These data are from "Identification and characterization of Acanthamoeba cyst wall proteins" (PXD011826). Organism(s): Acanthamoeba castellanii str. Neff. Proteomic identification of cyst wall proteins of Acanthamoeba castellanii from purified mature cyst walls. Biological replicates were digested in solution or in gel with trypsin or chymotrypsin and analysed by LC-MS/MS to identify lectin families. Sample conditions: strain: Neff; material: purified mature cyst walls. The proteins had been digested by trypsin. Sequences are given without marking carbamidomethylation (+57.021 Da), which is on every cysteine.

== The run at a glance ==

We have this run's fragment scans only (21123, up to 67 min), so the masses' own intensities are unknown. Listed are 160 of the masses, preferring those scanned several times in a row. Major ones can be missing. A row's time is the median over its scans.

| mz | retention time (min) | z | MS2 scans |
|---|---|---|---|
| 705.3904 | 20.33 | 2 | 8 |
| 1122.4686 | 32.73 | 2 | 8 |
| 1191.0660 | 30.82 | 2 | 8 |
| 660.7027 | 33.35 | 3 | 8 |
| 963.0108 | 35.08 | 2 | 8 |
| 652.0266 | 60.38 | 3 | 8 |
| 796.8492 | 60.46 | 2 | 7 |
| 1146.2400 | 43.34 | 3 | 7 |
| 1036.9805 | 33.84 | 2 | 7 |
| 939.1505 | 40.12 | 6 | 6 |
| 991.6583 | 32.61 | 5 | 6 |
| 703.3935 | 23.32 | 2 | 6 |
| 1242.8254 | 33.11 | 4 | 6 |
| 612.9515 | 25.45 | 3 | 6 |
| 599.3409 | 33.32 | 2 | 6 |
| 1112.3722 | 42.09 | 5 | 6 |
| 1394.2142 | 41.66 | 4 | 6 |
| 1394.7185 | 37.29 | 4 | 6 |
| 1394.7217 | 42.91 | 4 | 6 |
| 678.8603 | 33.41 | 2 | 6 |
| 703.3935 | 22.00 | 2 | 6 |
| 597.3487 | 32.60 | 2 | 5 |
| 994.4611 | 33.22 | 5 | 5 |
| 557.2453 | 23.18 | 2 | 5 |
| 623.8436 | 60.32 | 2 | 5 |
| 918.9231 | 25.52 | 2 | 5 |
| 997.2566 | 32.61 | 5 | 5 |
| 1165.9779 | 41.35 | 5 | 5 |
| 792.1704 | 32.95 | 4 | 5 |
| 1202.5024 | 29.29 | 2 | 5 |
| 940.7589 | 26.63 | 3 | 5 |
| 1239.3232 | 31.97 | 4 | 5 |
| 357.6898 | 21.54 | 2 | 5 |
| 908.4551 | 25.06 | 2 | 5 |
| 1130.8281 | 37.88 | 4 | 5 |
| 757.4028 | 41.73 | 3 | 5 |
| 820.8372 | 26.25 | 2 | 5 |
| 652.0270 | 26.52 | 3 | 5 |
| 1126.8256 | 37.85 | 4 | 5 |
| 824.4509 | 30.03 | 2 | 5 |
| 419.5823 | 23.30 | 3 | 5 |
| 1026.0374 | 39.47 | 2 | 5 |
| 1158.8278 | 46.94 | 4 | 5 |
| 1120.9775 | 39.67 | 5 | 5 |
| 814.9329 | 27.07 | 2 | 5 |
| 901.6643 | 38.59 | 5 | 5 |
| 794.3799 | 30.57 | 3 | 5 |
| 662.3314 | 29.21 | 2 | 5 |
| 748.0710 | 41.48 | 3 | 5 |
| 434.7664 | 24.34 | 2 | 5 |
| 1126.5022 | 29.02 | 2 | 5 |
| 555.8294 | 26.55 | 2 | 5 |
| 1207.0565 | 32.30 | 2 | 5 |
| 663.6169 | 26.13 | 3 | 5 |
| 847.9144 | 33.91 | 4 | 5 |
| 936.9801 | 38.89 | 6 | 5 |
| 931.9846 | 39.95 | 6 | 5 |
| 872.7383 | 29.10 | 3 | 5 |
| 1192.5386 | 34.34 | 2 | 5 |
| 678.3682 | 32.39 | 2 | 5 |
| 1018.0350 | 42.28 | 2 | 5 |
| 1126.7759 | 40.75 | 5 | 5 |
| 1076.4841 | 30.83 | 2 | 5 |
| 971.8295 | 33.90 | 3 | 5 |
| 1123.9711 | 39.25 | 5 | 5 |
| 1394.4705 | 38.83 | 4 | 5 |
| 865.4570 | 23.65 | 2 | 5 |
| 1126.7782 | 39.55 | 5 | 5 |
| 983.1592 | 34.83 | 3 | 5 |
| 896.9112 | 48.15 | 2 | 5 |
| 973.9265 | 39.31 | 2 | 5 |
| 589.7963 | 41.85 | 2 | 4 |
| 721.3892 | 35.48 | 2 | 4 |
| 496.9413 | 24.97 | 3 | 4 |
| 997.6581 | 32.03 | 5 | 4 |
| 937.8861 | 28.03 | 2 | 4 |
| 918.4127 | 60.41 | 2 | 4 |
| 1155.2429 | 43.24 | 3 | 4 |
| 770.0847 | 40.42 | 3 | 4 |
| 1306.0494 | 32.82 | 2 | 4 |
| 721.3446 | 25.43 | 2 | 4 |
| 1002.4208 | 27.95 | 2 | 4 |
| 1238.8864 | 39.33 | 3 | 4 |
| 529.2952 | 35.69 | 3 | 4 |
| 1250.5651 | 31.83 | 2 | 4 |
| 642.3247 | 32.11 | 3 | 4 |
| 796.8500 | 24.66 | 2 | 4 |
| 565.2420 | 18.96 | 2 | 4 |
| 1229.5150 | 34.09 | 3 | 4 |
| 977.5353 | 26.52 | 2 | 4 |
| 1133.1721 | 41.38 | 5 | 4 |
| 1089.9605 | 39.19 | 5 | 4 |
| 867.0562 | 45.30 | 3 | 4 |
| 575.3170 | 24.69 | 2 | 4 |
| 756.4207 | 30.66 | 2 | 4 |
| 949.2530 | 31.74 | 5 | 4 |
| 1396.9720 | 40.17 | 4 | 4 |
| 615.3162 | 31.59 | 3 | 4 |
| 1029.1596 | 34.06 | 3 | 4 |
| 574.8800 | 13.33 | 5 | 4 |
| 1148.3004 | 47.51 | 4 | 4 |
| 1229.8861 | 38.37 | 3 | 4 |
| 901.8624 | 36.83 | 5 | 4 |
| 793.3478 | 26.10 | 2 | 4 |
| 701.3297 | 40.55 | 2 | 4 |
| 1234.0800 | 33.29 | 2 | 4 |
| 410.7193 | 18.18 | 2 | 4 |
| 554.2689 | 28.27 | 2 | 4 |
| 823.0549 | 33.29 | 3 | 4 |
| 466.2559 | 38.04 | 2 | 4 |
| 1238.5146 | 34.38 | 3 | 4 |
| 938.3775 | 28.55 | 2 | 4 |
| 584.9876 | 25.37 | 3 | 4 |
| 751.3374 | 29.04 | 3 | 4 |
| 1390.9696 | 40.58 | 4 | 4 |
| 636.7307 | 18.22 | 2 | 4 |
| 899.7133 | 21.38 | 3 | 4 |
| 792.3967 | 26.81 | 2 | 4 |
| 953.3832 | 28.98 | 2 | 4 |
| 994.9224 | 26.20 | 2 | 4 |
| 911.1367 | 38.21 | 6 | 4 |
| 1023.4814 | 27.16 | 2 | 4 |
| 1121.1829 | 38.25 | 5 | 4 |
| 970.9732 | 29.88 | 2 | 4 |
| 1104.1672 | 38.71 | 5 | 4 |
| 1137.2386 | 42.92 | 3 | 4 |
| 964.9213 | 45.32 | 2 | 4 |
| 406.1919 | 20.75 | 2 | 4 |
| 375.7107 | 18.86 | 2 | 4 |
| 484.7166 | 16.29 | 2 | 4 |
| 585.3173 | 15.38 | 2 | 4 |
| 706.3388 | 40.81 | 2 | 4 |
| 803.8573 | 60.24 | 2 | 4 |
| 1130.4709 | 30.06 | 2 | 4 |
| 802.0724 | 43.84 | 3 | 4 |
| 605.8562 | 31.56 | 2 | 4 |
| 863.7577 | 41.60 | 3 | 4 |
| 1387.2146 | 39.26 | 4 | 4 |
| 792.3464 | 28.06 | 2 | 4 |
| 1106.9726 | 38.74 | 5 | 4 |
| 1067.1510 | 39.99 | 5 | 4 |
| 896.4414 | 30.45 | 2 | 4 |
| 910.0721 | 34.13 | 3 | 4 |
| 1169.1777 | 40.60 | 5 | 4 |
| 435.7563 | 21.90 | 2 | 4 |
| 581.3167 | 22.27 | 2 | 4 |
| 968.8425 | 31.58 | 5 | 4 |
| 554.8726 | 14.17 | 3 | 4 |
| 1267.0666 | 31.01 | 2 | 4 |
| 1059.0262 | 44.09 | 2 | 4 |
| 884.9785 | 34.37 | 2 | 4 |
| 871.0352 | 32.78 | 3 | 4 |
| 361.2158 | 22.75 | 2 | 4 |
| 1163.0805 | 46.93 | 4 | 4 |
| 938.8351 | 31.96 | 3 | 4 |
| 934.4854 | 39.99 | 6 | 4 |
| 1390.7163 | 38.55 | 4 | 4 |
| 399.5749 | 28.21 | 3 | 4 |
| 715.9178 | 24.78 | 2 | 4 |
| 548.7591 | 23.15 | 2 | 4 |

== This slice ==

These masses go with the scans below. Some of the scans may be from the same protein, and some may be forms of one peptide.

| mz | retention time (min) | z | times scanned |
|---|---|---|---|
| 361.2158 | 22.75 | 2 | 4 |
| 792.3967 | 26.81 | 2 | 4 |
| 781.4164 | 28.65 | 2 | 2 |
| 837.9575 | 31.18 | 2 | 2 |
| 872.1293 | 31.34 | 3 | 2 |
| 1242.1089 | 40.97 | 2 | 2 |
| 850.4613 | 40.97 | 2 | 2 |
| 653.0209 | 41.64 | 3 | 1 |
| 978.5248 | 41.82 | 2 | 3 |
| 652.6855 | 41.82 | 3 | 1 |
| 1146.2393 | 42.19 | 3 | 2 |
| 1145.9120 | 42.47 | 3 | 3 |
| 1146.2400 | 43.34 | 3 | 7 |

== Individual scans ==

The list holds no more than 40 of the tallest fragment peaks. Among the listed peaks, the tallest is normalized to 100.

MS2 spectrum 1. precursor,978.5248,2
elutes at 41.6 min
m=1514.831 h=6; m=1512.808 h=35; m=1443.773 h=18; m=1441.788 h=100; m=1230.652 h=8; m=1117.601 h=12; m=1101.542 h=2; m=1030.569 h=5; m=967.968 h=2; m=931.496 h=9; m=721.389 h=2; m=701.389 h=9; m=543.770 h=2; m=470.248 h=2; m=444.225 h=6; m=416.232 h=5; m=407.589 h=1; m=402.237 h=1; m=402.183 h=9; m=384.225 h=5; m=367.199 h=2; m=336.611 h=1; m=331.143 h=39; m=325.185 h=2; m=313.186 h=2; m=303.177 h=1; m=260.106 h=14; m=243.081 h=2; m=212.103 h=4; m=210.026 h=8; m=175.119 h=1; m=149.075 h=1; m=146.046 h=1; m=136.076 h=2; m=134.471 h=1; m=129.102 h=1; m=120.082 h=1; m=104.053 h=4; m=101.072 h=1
Best hit: MQAIAPNLSVMVGELVGAR [high]
What each peak is:
  101.072 immonium Q
  104.053 immonium M
  175.119 y1
  212.103 internal PN
  243.081 b2-17
  260.106 b2
  303.177 y3
  313.186 internal QAI
  325.185 internal PNL
  331.143 b3
  384.225 internal QAIA
  416.232 a4
  444.225 b4
  701.389 y7
  721.389 y14^2
  931.496 y9
  1030.569 y10
  1117.601 y11
  1441.788 y14
  1512.808 y15

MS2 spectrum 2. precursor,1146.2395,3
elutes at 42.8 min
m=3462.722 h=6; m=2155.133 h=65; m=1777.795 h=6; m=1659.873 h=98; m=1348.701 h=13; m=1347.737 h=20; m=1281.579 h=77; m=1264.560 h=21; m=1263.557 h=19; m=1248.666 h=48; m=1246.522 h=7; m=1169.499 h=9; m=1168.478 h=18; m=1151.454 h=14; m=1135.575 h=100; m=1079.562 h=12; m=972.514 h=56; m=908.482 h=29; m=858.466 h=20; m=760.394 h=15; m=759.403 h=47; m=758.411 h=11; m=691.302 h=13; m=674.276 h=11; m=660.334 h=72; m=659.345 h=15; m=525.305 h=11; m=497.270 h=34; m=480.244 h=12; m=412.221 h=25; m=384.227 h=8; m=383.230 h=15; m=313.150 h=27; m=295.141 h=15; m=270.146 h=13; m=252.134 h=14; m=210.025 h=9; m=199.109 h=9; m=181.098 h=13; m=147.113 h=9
Best hit: GSGDINFSNFEIPTALNPSQVIYNVVGN(+0.98)NNIK [very low]; else GSGDINFSNFEIPTALNPSQVIYNVVGNN(+0.98)NIK [very low]; else GSGDINFSNFEIPTALNPSQVIYNVVGNNN(+0.98)IK [very low]
Localization is not certain.
What each peak is for the leading candidate:
  147.113 y1
  181.098 internal PT-18
  199.109 internal PT
  252.134 internal PTA-18
  270.146 internal PTA
  295.141 internal PSQ-18
  313.150 internal PSQ
  383.230 internal IPTA
  412.221 internal LNPS
  497.270 internal PTALN
  525.305 internal PSQVI
  660.334 y6
  674.276 b7-17
  691.302 b7
  759.403 y7
  858.466 y8
  972.514 y9
  1135.575 y10
  1151.454 b11-17
  1168.478 b11
  1248.666 y11
  1263.557 b12-18
  1264.560 b12-17
  1281.579 b12
  1347.737 y12
  1659.873 y15

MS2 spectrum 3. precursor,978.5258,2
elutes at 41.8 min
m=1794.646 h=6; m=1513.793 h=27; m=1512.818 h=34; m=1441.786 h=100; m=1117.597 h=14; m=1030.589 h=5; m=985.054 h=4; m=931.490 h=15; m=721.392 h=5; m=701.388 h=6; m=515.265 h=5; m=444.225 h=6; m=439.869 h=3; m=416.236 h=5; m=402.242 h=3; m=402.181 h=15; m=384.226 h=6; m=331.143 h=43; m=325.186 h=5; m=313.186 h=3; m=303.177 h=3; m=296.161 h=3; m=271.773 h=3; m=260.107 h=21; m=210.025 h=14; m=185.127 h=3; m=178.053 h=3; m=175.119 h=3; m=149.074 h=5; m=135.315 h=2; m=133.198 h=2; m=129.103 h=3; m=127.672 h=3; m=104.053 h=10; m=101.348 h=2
The same precursor as scan 1 and at about the same time. Recurring here: that scan's y3, y7, y9, y10, y11, y14, y14^2 and y15.
Best hit: MQAIAPNLSVMVGELVGAR [high]
What each peak is:
  104.053 immonium M
  175.119 y1
  185.127 internal AI
  260.107 b2
  303.177 y3
  313.186 internal QAI
  325.186 internal PNL
  331.143 b3
  384.226 internal QAIA
  402.242 y4
  444.225 b4
  515.265 b5
  701.388 y7
  721.392 y14^2
  931.490 y9
  1030.589 y10
  1117.597 y11
  1441.786 y14
  1512.818 y15

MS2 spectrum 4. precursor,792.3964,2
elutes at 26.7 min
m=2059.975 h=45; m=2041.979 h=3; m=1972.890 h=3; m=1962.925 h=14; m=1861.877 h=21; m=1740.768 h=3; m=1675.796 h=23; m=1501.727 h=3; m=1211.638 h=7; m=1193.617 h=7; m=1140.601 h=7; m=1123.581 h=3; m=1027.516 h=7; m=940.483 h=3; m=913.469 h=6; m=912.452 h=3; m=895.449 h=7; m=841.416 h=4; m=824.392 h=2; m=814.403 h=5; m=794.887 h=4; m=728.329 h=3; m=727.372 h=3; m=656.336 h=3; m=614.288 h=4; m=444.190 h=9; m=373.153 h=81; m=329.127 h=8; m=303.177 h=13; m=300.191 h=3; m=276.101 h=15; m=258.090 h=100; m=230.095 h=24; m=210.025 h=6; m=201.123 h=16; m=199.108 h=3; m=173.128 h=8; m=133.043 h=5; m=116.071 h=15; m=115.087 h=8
Best hit: SLVGQGSGQVNLAPCP [high]
What each peak is:
  116.071 y1
  133.043 immonium C(cam)
  173.128 a2
  201.123 b2
  258.090 y2-18
  276.101 y2
  300.191 b3
  329.127 internal APC
  373.153 y3
  444.190 y4
  814.403 b9
  913.469 b10
  1027.516 b11
  1123.581 b12-17
  1140.601 b12
  1193.617 b13-18
  1211.638 b13

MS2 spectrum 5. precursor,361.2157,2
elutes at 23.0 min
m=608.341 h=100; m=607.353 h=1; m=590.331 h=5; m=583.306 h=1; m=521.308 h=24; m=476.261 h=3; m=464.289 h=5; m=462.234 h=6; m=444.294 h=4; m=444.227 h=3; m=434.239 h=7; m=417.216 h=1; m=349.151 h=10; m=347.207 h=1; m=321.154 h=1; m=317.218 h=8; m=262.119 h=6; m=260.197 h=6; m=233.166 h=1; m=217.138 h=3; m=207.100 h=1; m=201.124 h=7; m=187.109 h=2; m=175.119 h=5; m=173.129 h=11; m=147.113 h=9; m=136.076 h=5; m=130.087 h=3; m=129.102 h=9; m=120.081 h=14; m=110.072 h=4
Best hit: ISGFGLK [high]
What each peak is:
  120.081 immonium F
  129.102 y1-18
  130.087 y1-17
  147.113 y1
  173.129 a2
  201.124 b2
  260.197 y2
  262.119 internal GFG
  317.218 y3
  349.151 internal SGFG
  434.239 a5
  444.227 b5-18
  462.234 b5
  464.289 y4
  521.308 y5
  590.331 y6-18
  608.341 y6

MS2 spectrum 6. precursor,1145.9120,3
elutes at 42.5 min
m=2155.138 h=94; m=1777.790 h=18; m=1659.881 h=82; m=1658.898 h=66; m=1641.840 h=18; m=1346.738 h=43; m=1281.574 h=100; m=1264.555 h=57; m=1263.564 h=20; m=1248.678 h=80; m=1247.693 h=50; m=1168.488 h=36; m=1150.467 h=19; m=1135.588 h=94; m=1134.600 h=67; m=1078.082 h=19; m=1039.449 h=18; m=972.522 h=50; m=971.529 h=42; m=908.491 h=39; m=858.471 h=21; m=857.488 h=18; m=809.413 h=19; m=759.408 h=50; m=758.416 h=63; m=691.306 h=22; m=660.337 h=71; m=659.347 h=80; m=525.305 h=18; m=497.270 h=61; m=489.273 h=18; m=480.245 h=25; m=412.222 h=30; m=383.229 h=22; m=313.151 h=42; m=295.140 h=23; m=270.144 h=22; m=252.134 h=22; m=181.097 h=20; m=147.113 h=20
Best hit: GSGDINFSNFEIPTALNPSQVIYNVVGNNNIK [fairly high]
What each peak is:
  147.113 y1
  252.134 internal PTA-18
  270.144 internal PTA
  295.140 internal PSQ-18
  313.151 internal PSQ
  383.229 internal IPTA
  412.222 internal LNPS
  497.270 internal PTALN
  525.305 internal PSQVI
  659.347 y6
  691.306 b7
  758.416 y7
  857.488 y8
  971.529 y9
  1039.449 b10
  1078.082 y20^2
  1134.600 y10
  1150.467 b11-18
  1168.488 b11
  1247.693 y11
  1263.564 b12-18
  1264.555 b12-17
  1281.574 b12
  1346.738 y12
  1641.840 y15-17
  1658.898 y15
  2155.138 y20

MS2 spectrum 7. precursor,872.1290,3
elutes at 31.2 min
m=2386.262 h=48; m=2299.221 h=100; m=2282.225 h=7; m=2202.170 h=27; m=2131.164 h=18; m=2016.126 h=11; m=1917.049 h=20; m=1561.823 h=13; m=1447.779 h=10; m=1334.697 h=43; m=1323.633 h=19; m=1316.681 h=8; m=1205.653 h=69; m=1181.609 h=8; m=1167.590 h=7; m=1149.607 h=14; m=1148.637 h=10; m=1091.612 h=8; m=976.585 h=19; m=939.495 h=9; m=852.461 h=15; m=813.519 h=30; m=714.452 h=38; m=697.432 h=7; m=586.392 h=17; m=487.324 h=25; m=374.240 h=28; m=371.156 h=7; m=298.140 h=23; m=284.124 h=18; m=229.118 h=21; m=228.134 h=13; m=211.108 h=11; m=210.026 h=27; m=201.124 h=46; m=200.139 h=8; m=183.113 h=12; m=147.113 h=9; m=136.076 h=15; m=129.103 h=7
Best hit: EVSPADVNKLNIEGGDYVQVINIK [high]
What each peak is:
  129.103 y1-18
  136.076 immonium Y
  147.113 y1
  200.139 internal LN-28
  201.124 a2
  211.108 b2-18
  228.134 internal LN
  229.118 b2
  284.124 internal PAD
  298.140 b3-18
  371.156 internal SPAD
  374.240 y3
  487.324 y4
  586.392 y5
  714.452 y6
  813.519 y7
  976.585 y8
  1091.612 y9
  1148.637 y10
  1205.653 y11
  1316.681 y12-18
  1334.697 y12
  1447.779 y13
  1561.823 y14
  1917.049 y17
  2016.126 y18
  2202.170 y20
  2299.221 y21
  2386.262 y22

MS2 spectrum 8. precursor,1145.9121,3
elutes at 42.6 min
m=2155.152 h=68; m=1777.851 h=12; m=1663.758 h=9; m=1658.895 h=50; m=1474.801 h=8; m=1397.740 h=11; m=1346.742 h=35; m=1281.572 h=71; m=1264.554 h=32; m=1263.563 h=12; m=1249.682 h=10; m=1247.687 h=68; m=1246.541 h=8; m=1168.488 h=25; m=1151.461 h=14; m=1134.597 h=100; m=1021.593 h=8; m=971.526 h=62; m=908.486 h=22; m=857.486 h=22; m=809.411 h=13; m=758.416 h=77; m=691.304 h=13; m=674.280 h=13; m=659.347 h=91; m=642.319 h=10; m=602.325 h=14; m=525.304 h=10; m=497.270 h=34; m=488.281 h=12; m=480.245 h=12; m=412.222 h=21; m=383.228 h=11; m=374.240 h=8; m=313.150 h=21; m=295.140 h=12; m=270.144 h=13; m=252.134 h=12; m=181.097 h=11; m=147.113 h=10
Same precursor as scan 6 and at about the same time. Shared peaks include that scan's y6, y7, y8, y9, y10, y12, y15 and y20.
Best hit: GSGDINFSNFEIPTALNPSQVIYNVVGNNNIK [high]
What each peak is:
  147.113 y1
  252.134 internal PTA-18
  270.144 internal PTA
  295.140 internal PSQ-18
  313.150 internal PSQ
  374.240 y3
  383.228 internal IPTA
  412.222 internal LNPS
  488.281 y4
  497.270 internal PTALN
  525.304 internal PSQVI
  602.325 y5
  642.319 y6-17
  659.347 y6
  674.280 b7-17
  691.304 b7
  758.416 y7
  857.486 y8
  971.526 y9
  1134.597 y10
  1151.461 b11-17
  1168.488 b11
  1263.563 b12-18
  1264.554 b12-17
  1281.572 b12
  1346.742 y12
  1474.801 y13
  1658.895 y15
  1777.851 b17
  2155.152 y20

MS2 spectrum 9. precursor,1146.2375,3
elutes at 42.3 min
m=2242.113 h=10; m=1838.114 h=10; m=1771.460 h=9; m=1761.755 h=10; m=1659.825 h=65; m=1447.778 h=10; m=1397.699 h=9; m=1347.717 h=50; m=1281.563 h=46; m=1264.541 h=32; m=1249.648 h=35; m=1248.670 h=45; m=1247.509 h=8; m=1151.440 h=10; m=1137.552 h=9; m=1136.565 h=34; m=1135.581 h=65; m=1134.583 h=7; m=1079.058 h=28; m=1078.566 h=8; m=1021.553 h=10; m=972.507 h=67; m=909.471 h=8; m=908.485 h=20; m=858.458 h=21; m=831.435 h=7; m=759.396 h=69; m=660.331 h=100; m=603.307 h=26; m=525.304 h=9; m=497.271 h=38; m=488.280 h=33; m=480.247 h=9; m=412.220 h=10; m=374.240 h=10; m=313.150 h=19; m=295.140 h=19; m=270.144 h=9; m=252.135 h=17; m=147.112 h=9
Compared with scan 8, this peptide measures about 0.98 Da heavier. The peaks in common include that scan's b12, y1, y3 and y4. Shifted by that mass: that scan's y5 to 603.307, y6 to 660.331, y7 to 759.396, y8 to 858.458, y9 to 972.507.
Best hit: GSGDINFSNFEIPTALNPSQVIYNVVGN(+0.98)NNIK [fairly high]
What each peak is:
  147.112 y1
  252.135 internal PTA-18
  270.144 internal PTA
  295.140 internal PSQ-18
  313.150 internal PSQ
  374.240 y3
  412.220 internal LNPS
  488.280 y4
  497.271 internal PTALN
  525.304 internal PSQVI
  603.307 y5
  660.331 y6
  759.396 y7
  858.458 y8
  972.507 y9
  1078.566 y20^2
  1135.581 y10
  1248.670 y11
  1264.541 b12-17
  1281.563 b12
  1347.717 y12

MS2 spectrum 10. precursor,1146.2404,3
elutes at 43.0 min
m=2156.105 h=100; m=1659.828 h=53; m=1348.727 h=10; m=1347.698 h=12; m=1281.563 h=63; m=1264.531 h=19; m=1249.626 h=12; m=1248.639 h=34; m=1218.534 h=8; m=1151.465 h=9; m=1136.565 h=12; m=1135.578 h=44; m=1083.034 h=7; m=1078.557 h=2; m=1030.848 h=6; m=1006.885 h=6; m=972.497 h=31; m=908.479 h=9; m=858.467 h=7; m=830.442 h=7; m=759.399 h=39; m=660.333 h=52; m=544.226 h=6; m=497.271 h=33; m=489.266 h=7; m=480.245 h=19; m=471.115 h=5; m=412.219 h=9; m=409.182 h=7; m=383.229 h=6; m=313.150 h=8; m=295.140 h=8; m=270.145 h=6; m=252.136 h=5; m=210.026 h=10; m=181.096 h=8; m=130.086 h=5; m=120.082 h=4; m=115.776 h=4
Best hit: GSGDINFSNFEIPTALNPSQVIYNVVGNN(+0.98)NIK [low]; else GSGDINFSNFEIPTALNPSQVIYNVVGNNN(+0.98)IK [low]; else GSGDINFSNFEIPTALNPSQVIYNVVGN(+0.98)NNIK [very low]
Localization is not certain.
What each peak is for the leading candidate:
  120.082 immonium F
  130.086 y1-17
  270.145 internal PTA
  295.140 internal PSQ-18
  313.150 internal PSQ
  383.229 internal IPTA
  412.219 internal LNPS
  489.266 y4
  497.271 internal PTALN
  544.226 b6
  660.333 y6
  759.399 y7
  830.442 y15^2
  858.467 y8
  972.497 y9
  1078.557 y20^2
  1135.578 y10
  1151.465 b11-17
  1248.639 y11
  1264.531 b12-17
  1281.563 b12
  1347.698 y12
  1659.828 y15
  2156.105 y20

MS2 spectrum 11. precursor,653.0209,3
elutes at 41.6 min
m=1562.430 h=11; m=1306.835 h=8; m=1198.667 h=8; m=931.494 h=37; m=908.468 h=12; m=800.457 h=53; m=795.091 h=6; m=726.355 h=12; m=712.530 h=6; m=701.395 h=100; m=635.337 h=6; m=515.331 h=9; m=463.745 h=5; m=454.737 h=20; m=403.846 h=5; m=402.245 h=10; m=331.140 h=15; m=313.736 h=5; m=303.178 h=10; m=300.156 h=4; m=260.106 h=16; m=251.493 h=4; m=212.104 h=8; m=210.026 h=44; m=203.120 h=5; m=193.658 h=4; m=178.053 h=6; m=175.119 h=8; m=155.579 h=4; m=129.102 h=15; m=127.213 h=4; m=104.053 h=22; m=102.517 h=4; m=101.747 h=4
Best hit: MQAIAPNLSVMVGELVGAR via the M+1 peak [high]
What each peak is:
  104.053 immonium M
  175.119 y1
  212.104 internal PN
  260.106 b2
  300.156 internal GEL
  303.178 y3
  331.140 b3
  402.245 y4
  515.331 y5
  701.395 y7
  726.355 b7
  800.457 y8
  908.468 b9-18
  931.494 y9

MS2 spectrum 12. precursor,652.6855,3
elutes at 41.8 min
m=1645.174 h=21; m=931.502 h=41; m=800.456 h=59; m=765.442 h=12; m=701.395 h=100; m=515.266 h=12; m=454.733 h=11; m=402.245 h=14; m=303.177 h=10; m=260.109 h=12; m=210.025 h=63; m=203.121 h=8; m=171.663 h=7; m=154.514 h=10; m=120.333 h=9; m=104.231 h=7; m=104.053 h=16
Same neutral mass as scan 1, at another charge and at about the same time. The peaks in common include scan 1's b2, y3, y7 and y9.
Best hit: MQAIAPNLSVMVGELVGAR [fairly high]
What each peak is:
  104.053 immonium M
  260.109 b2
  303.177 y3
  402.245 y4
  515.266 b5
  701.395 y7
  800.456 y8
  931.502 y9

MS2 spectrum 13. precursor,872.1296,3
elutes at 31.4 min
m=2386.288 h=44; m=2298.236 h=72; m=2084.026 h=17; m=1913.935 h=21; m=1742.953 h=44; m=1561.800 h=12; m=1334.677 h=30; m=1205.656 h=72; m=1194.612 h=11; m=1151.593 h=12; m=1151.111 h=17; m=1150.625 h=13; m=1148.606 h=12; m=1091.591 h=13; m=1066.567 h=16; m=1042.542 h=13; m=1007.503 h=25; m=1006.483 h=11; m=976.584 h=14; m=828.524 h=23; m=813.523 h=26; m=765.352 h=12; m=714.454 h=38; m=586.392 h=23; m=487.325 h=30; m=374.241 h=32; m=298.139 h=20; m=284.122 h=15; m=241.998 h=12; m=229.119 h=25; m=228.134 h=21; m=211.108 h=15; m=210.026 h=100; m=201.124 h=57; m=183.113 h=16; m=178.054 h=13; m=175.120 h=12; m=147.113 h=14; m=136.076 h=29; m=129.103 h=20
The same precursor as scan 7 and at about the same time. The peaks in common include scan 7's y3, y4, y5, y6, y7, y8, y11 and y22.
Best hit: EVSPADVNKLNIEGGDYVQVINIK [high]
What each peak is:
  129.103 y1-18
  136.076 immonium Y
  147.113 y1
  201.124 a2
  211.108 b2-18
  228.134 internal LN
  229.119 b2
  284.122 internal PAD
  298.139 b3-18
  374.241 y3
  487.325 y4
  586.392 y5
  714.454 y6
  813.523 y7
  976.584 y8
  1006.483 b19-17^2
  1205.656 y11
  2386.288 y22

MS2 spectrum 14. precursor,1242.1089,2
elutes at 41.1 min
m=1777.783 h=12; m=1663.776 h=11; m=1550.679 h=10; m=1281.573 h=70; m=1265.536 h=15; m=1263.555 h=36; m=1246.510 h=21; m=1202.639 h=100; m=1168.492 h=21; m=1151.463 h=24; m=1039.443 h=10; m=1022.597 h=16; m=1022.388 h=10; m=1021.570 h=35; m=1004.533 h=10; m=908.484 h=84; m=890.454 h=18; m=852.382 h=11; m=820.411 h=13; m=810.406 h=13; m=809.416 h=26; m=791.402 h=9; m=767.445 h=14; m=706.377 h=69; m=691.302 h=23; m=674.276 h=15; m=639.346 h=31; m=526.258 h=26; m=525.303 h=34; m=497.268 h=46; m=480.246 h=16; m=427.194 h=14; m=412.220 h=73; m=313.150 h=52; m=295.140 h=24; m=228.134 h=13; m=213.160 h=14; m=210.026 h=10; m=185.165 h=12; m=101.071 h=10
Against scan 6, the neutral mass is about 952.51 Da lighter. Shared peaks include that scan's b7, b10, b11 and b12. Moved by the same mass: that scan's y15 to 706.377 (y6 here), y20 to 1202.639 (y11 here).
Best hit: GSGDINFSNFEIPTALNPSQVIY [fairly high]
What each peak is:
  101.071 immonium Q
  295.140 internal PSQ-18
  313.150 internal PSQ
  412.220 internal LNPS
  427.194 internal NPSQ
  497.268 internal PTALN
  525.303 internal PSQVI
  674.276 b7-17
  691.302 b7
  706.377 y6
  820.411 y7
  1004.533 y9
  1039.443 b10
  1151.463 b11-17
  1168.492 b11
  1202.639 y11
  1263.555 b12-18
  1281.573 b12
  1663.776 b16

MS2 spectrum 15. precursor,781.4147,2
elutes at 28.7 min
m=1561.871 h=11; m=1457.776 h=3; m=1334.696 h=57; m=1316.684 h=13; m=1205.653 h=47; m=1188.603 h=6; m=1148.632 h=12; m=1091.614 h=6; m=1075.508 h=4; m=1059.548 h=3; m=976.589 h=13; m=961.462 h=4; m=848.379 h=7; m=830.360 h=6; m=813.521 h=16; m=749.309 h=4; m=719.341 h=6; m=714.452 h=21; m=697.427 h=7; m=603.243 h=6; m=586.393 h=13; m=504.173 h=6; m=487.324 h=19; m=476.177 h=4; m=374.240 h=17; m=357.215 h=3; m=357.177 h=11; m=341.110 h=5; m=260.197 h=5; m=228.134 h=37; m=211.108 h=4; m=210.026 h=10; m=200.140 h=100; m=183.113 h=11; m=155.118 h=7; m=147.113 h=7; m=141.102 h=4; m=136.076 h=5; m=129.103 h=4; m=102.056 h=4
Relative to scan 7, the neutral mass is about 1052.55 Da lighter. Recurring here: scan 7's y5, y6, y7, y8, y9, y10, y11 and y12.
Best hit: NIEGGDYVQVINIK [high]
What each peak is:
  102.056 immonium E
  129.103 y1-18
  136.076 immonium Y
  147.113 y1
  200.140 a2
  211.108 b2-17
  228.134 b2
  260.197 y2
  357.177 b3
  357.215 y3-17
  374.240 y3
  487.324 y4
  586.393 y5
  697.427 y6-17
  714.452 y6
  749.309 b7
  813.521 y7
  848.379 b8
  976.589 y8
  1075.508 b10
  1091.614 y9
  1148.632 y10
  1205.653 y11
  1316.684 y12-18
  1334.696 y12

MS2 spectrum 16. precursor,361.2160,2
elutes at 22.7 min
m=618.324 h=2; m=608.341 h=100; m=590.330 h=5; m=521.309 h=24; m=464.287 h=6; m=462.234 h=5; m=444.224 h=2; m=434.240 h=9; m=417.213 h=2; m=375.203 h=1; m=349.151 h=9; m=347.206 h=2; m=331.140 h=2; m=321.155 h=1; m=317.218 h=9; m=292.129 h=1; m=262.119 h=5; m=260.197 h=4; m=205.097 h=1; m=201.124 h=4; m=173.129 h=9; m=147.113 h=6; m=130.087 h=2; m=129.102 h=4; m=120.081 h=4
The same precursor as scan 5 and at about the same time. Recurring here: scan 5's b2, b5, y1, y2, y3, y4, y5 and y6.
Best hit: ISGFGLK [high]
What each peak is:
  120.081 immonium F
  129.102 y1-18
  130.087 y1-17
  147.113 y1
  173.129 a2
  201.124 b2
  205.097 internal GF
  260.197 y2
  262.119 internal GFG
  292.129 internal SGF
  317.218 y3
  349.151 internal SGFG
  375.203 internal GFGL
  434.240 a5
  444.224 b5-18
  462.234 b5
  464.287 y4
  521.309 y5
  590.330 y6-18
  608.341 y6

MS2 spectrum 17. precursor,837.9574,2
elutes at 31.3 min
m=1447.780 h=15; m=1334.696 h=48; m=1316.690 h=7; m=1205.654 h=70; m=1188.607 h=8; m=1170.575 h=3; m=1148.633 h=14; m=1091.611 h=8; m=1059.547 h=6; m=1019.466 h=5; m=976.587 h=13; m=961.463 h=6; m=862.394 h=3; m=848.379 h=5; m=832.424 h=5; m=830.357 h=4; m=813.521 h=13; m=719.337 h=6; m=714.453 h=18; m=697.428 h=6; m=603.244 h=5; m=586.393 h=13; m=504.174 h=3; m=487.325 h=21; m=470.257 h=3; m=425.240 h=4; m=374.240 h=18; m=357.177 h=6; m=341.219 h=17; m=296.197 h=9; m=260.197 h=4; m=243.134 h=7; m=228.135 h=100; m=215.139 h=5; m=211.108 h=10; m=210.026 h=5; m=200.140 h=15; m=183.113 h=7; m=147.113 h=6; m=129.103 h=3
Relative to scan 15, this peptide measures about 113.09 Da heavier. The peaks in common include scan 15's y5, y6, y7, y8, y9, y10, y11 and y12. Shifted by that mass: that scan's b2 to 341.219 (b3 here), b3 to 470.257 (b4 here), b7 to 862.394 (b8 here), b8 to 961.463 (b9 here).
Best hit: LNIEGGDYVQVINIK [high]
What each peak is:
  129.103 y1-18
  147.113 y1
  200.140 a2
  211.108 b2-17
  215.139 internal IE-28
  228.135 b2
  243.134 internal IE
  260.197 y2
  341.219 b3
  357.177 internal NIE
  374.240 y3
  470.257 b4
  487.325 y4
  586.393 y5
  697.428 y6-17
  714.453 y6
  813.521 y7
  862.394 b8
  961.463 b9
  976.587 y8
  1091.611 y9
  1148.633 y10
  1170.575 b11-18
  1205.654 y11
  1316.690 y12-18
  1334.696 y12
  1447.780 y13

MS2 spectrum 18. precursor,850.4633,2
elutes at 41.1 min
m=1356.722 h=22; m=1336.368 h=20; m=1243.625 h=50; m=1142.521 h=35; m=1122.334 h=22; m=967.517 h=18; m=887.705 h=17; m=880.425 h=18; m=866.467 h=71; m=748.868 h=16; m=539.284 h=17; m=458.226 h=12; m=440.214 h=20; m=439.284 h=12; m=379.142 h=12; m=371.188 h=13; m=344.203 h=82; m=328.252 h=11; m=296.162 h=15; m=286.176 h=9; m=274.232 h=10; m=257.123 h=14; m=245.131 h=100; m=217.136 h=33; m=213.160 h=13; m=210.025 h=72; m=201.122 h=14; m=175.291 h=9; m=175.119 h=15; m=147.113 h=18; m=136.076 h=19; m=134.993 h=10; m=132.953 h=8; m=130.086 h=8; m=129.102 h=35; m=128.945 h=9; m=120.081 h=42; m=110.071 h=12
Best hit: MLVLFETPAGYALFK [fairly high]
What each peak is:
  120.081 immonium F
  129.102 y1-18
  130.086 y1-17
  136.076 immonium Y
  147.113 y1
  213.160 internal LV
  217.136 a2
  245.131 b2
  344.203 b3
  866.467 y8
  967.517 y9
  1243.625 y11
  1356.722 y12

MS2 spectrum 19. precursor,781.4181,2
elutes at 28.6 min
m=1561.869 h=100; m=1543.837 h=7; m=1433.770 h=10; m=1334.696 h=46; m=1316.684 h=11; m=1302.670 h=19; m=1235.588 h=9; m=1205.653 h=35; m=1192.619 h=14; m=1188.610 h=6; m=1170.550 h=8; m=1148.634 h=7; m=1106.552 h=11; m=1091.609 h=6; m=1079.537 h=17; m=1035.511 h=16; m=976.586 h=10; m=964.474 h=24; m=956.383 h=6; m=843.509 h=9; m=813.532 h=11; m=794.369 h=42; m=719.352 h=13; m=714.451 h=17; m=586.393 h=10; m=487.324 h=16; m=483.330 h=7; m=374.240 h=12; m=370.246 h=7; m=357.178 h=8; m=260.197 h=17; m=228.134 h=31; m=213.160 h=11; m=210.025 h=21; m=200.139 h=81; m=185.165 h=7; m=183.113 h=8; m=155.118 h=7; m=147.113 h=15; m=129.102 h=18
Same precursor as scan 15 and at about the same time. The peaks in common include that scan's y4, y5, y6, y8, y9, y10, y11 and y12.
Best hit: NIEGGDYVQVINIK [high]
What each peak is:
  129.102 y1-18
  147.113 y1
  185.165 internal VI-28
  200.139 a2
  213.160 internal VI
  228.134 b2
  260.197 y2
  357.178 b3
  374.240 y3
  487.324 y4
  586.393 y5
  714.451 y6
  976.586 y8
  1091.609 y9
  1148.634 y10
  1205.653 y11
  1316.684 y12-18
  1334.696 y12

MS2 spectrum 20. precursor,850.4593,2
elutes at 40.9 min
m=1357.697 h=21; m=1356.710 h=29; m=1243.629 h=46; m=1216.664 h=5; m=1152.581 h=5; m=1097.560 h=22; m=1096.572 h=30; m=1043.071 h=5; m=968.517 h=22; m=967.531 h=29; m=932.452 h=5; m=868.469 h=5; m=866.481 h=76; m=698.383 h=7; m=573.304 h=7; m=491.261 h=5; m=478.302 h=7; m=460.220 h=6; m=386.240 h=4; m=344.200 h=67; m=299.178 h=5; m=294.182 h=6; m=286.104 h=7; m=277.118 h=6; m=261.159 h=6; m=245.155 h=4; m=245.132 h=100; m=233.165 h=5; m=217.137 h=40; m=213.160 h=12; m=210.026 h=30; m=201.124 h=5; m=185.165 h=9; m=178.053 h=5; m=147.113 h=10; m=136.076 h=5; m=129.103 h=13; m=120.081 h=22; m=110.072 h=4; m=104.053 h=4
The same precursor as scan 18 and at about the same time. Shared peaks include scan 18's b2, b3, y1, y8, y9, y11 and y12.
Best hit: MLVLFETPAGYALFK [high]
What each peak is:
  104.053 immonium M
  120.081 immonium F
  129.103 y1-18
  136.076 immonium Y
  147.113 y1
  185.165 internal LV-28
  213.160 internal LV
  217.137 a2
  233.165 internal LF-28
  245.132 b2
  261.159 internal LF
  277.118 internal FE
  294.182 y2
  344.200 b3
  460.220 internal PAGYA
  478.302 y4
  573.304 internal PAGYAL
  698.383 y6
  866.481 y8
  967.531 y9
  1096.572 y10
  1243.629 y11
  1356.710 y12

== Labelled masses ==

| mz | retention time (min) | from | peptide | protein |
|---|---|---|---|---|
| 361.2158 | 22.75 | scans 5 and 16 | ISGFGLK | Choice-of-anchor A domain-containing protein (L8GRM4) |
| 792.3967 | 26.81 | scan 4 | SLVGQGSGQVNLAPCP | Choice-of-anchor A domain-containing protein (L8GRM4) |
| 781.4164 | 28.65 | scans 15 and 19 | NIEGGDYVQVINIK | Choice-of-anchor A domain-containing protein (L8GRM4) |
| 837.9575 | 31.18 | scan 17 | LNIEGGDYVQVINIK | Choice-of-anchor A domain-containing protein (L8GRM4) |
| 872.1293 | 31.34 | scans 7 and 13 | EVSPADVNKLNIEGGDYVQVINIK | Choice-of-anchor A domain-containing protein (L8GRM4) |
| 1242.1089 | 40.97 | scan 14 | GSGDINFSNFEIPTALNPSQVIY | Choice-of-anchor A domain-containing protein (L8GRM4) |
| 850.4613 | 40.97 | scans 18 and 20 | MLVLFETPAGYALFK | Nucleolar protein 58 (L8H7G0) |
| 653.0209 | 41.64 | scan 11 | MQAIAPNLSVMVGELVGAR via the M+1 peak | Nucleolar protein 58 (L8H7G0) |
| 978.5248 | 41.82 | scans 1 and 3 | MQAIAPNLSVMVGELVGAR | Nucleolar protein 58 (L8H7G0) |
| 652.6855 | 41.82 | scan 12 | MQAIAPNLSVMVGELVGAR | Nucleolar protein 58 (L8H7G0) |
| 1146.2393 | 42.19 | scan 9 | GSGDINFSNFEIPTALNPSQVIYNVVGN(+0.98)NNIK | Choice-of-anchor A domain-containing protein (L8GRM4) |
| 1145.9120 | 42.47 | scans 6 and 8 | GSGDINFSNFEIPTALNPSQVIYNVVGNNNIK | Choice-of-anchor A domain-containing protein (L8GRM4) |
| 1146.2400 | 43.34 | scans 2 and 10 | GSGDINFSNFEIPTALNPSQVIYNVVGNN(+0.98)NIK (site uncertain) | Choice-of-anchor A domain-containing protein (L8GRM4) |

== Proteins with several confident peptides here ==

- Scans 1, 3, 11, 12, 18 and 20: 2 peptides of Nucleolar protein 58 (ACA1_194930, L8H7G0). These scans cover residues 1-15 and 276-294 of its 525 residues.
- Scans 2, 4, 5, 6, 7, 8, 9, 10, 13, 14, 15, 16, 17 and 19: 7 peptides of Choice-of-anchor A domain-containing protein (ACA1_164810, L8GRM4). These scans cover residues 430-492 and 517-532 of its 532 residues.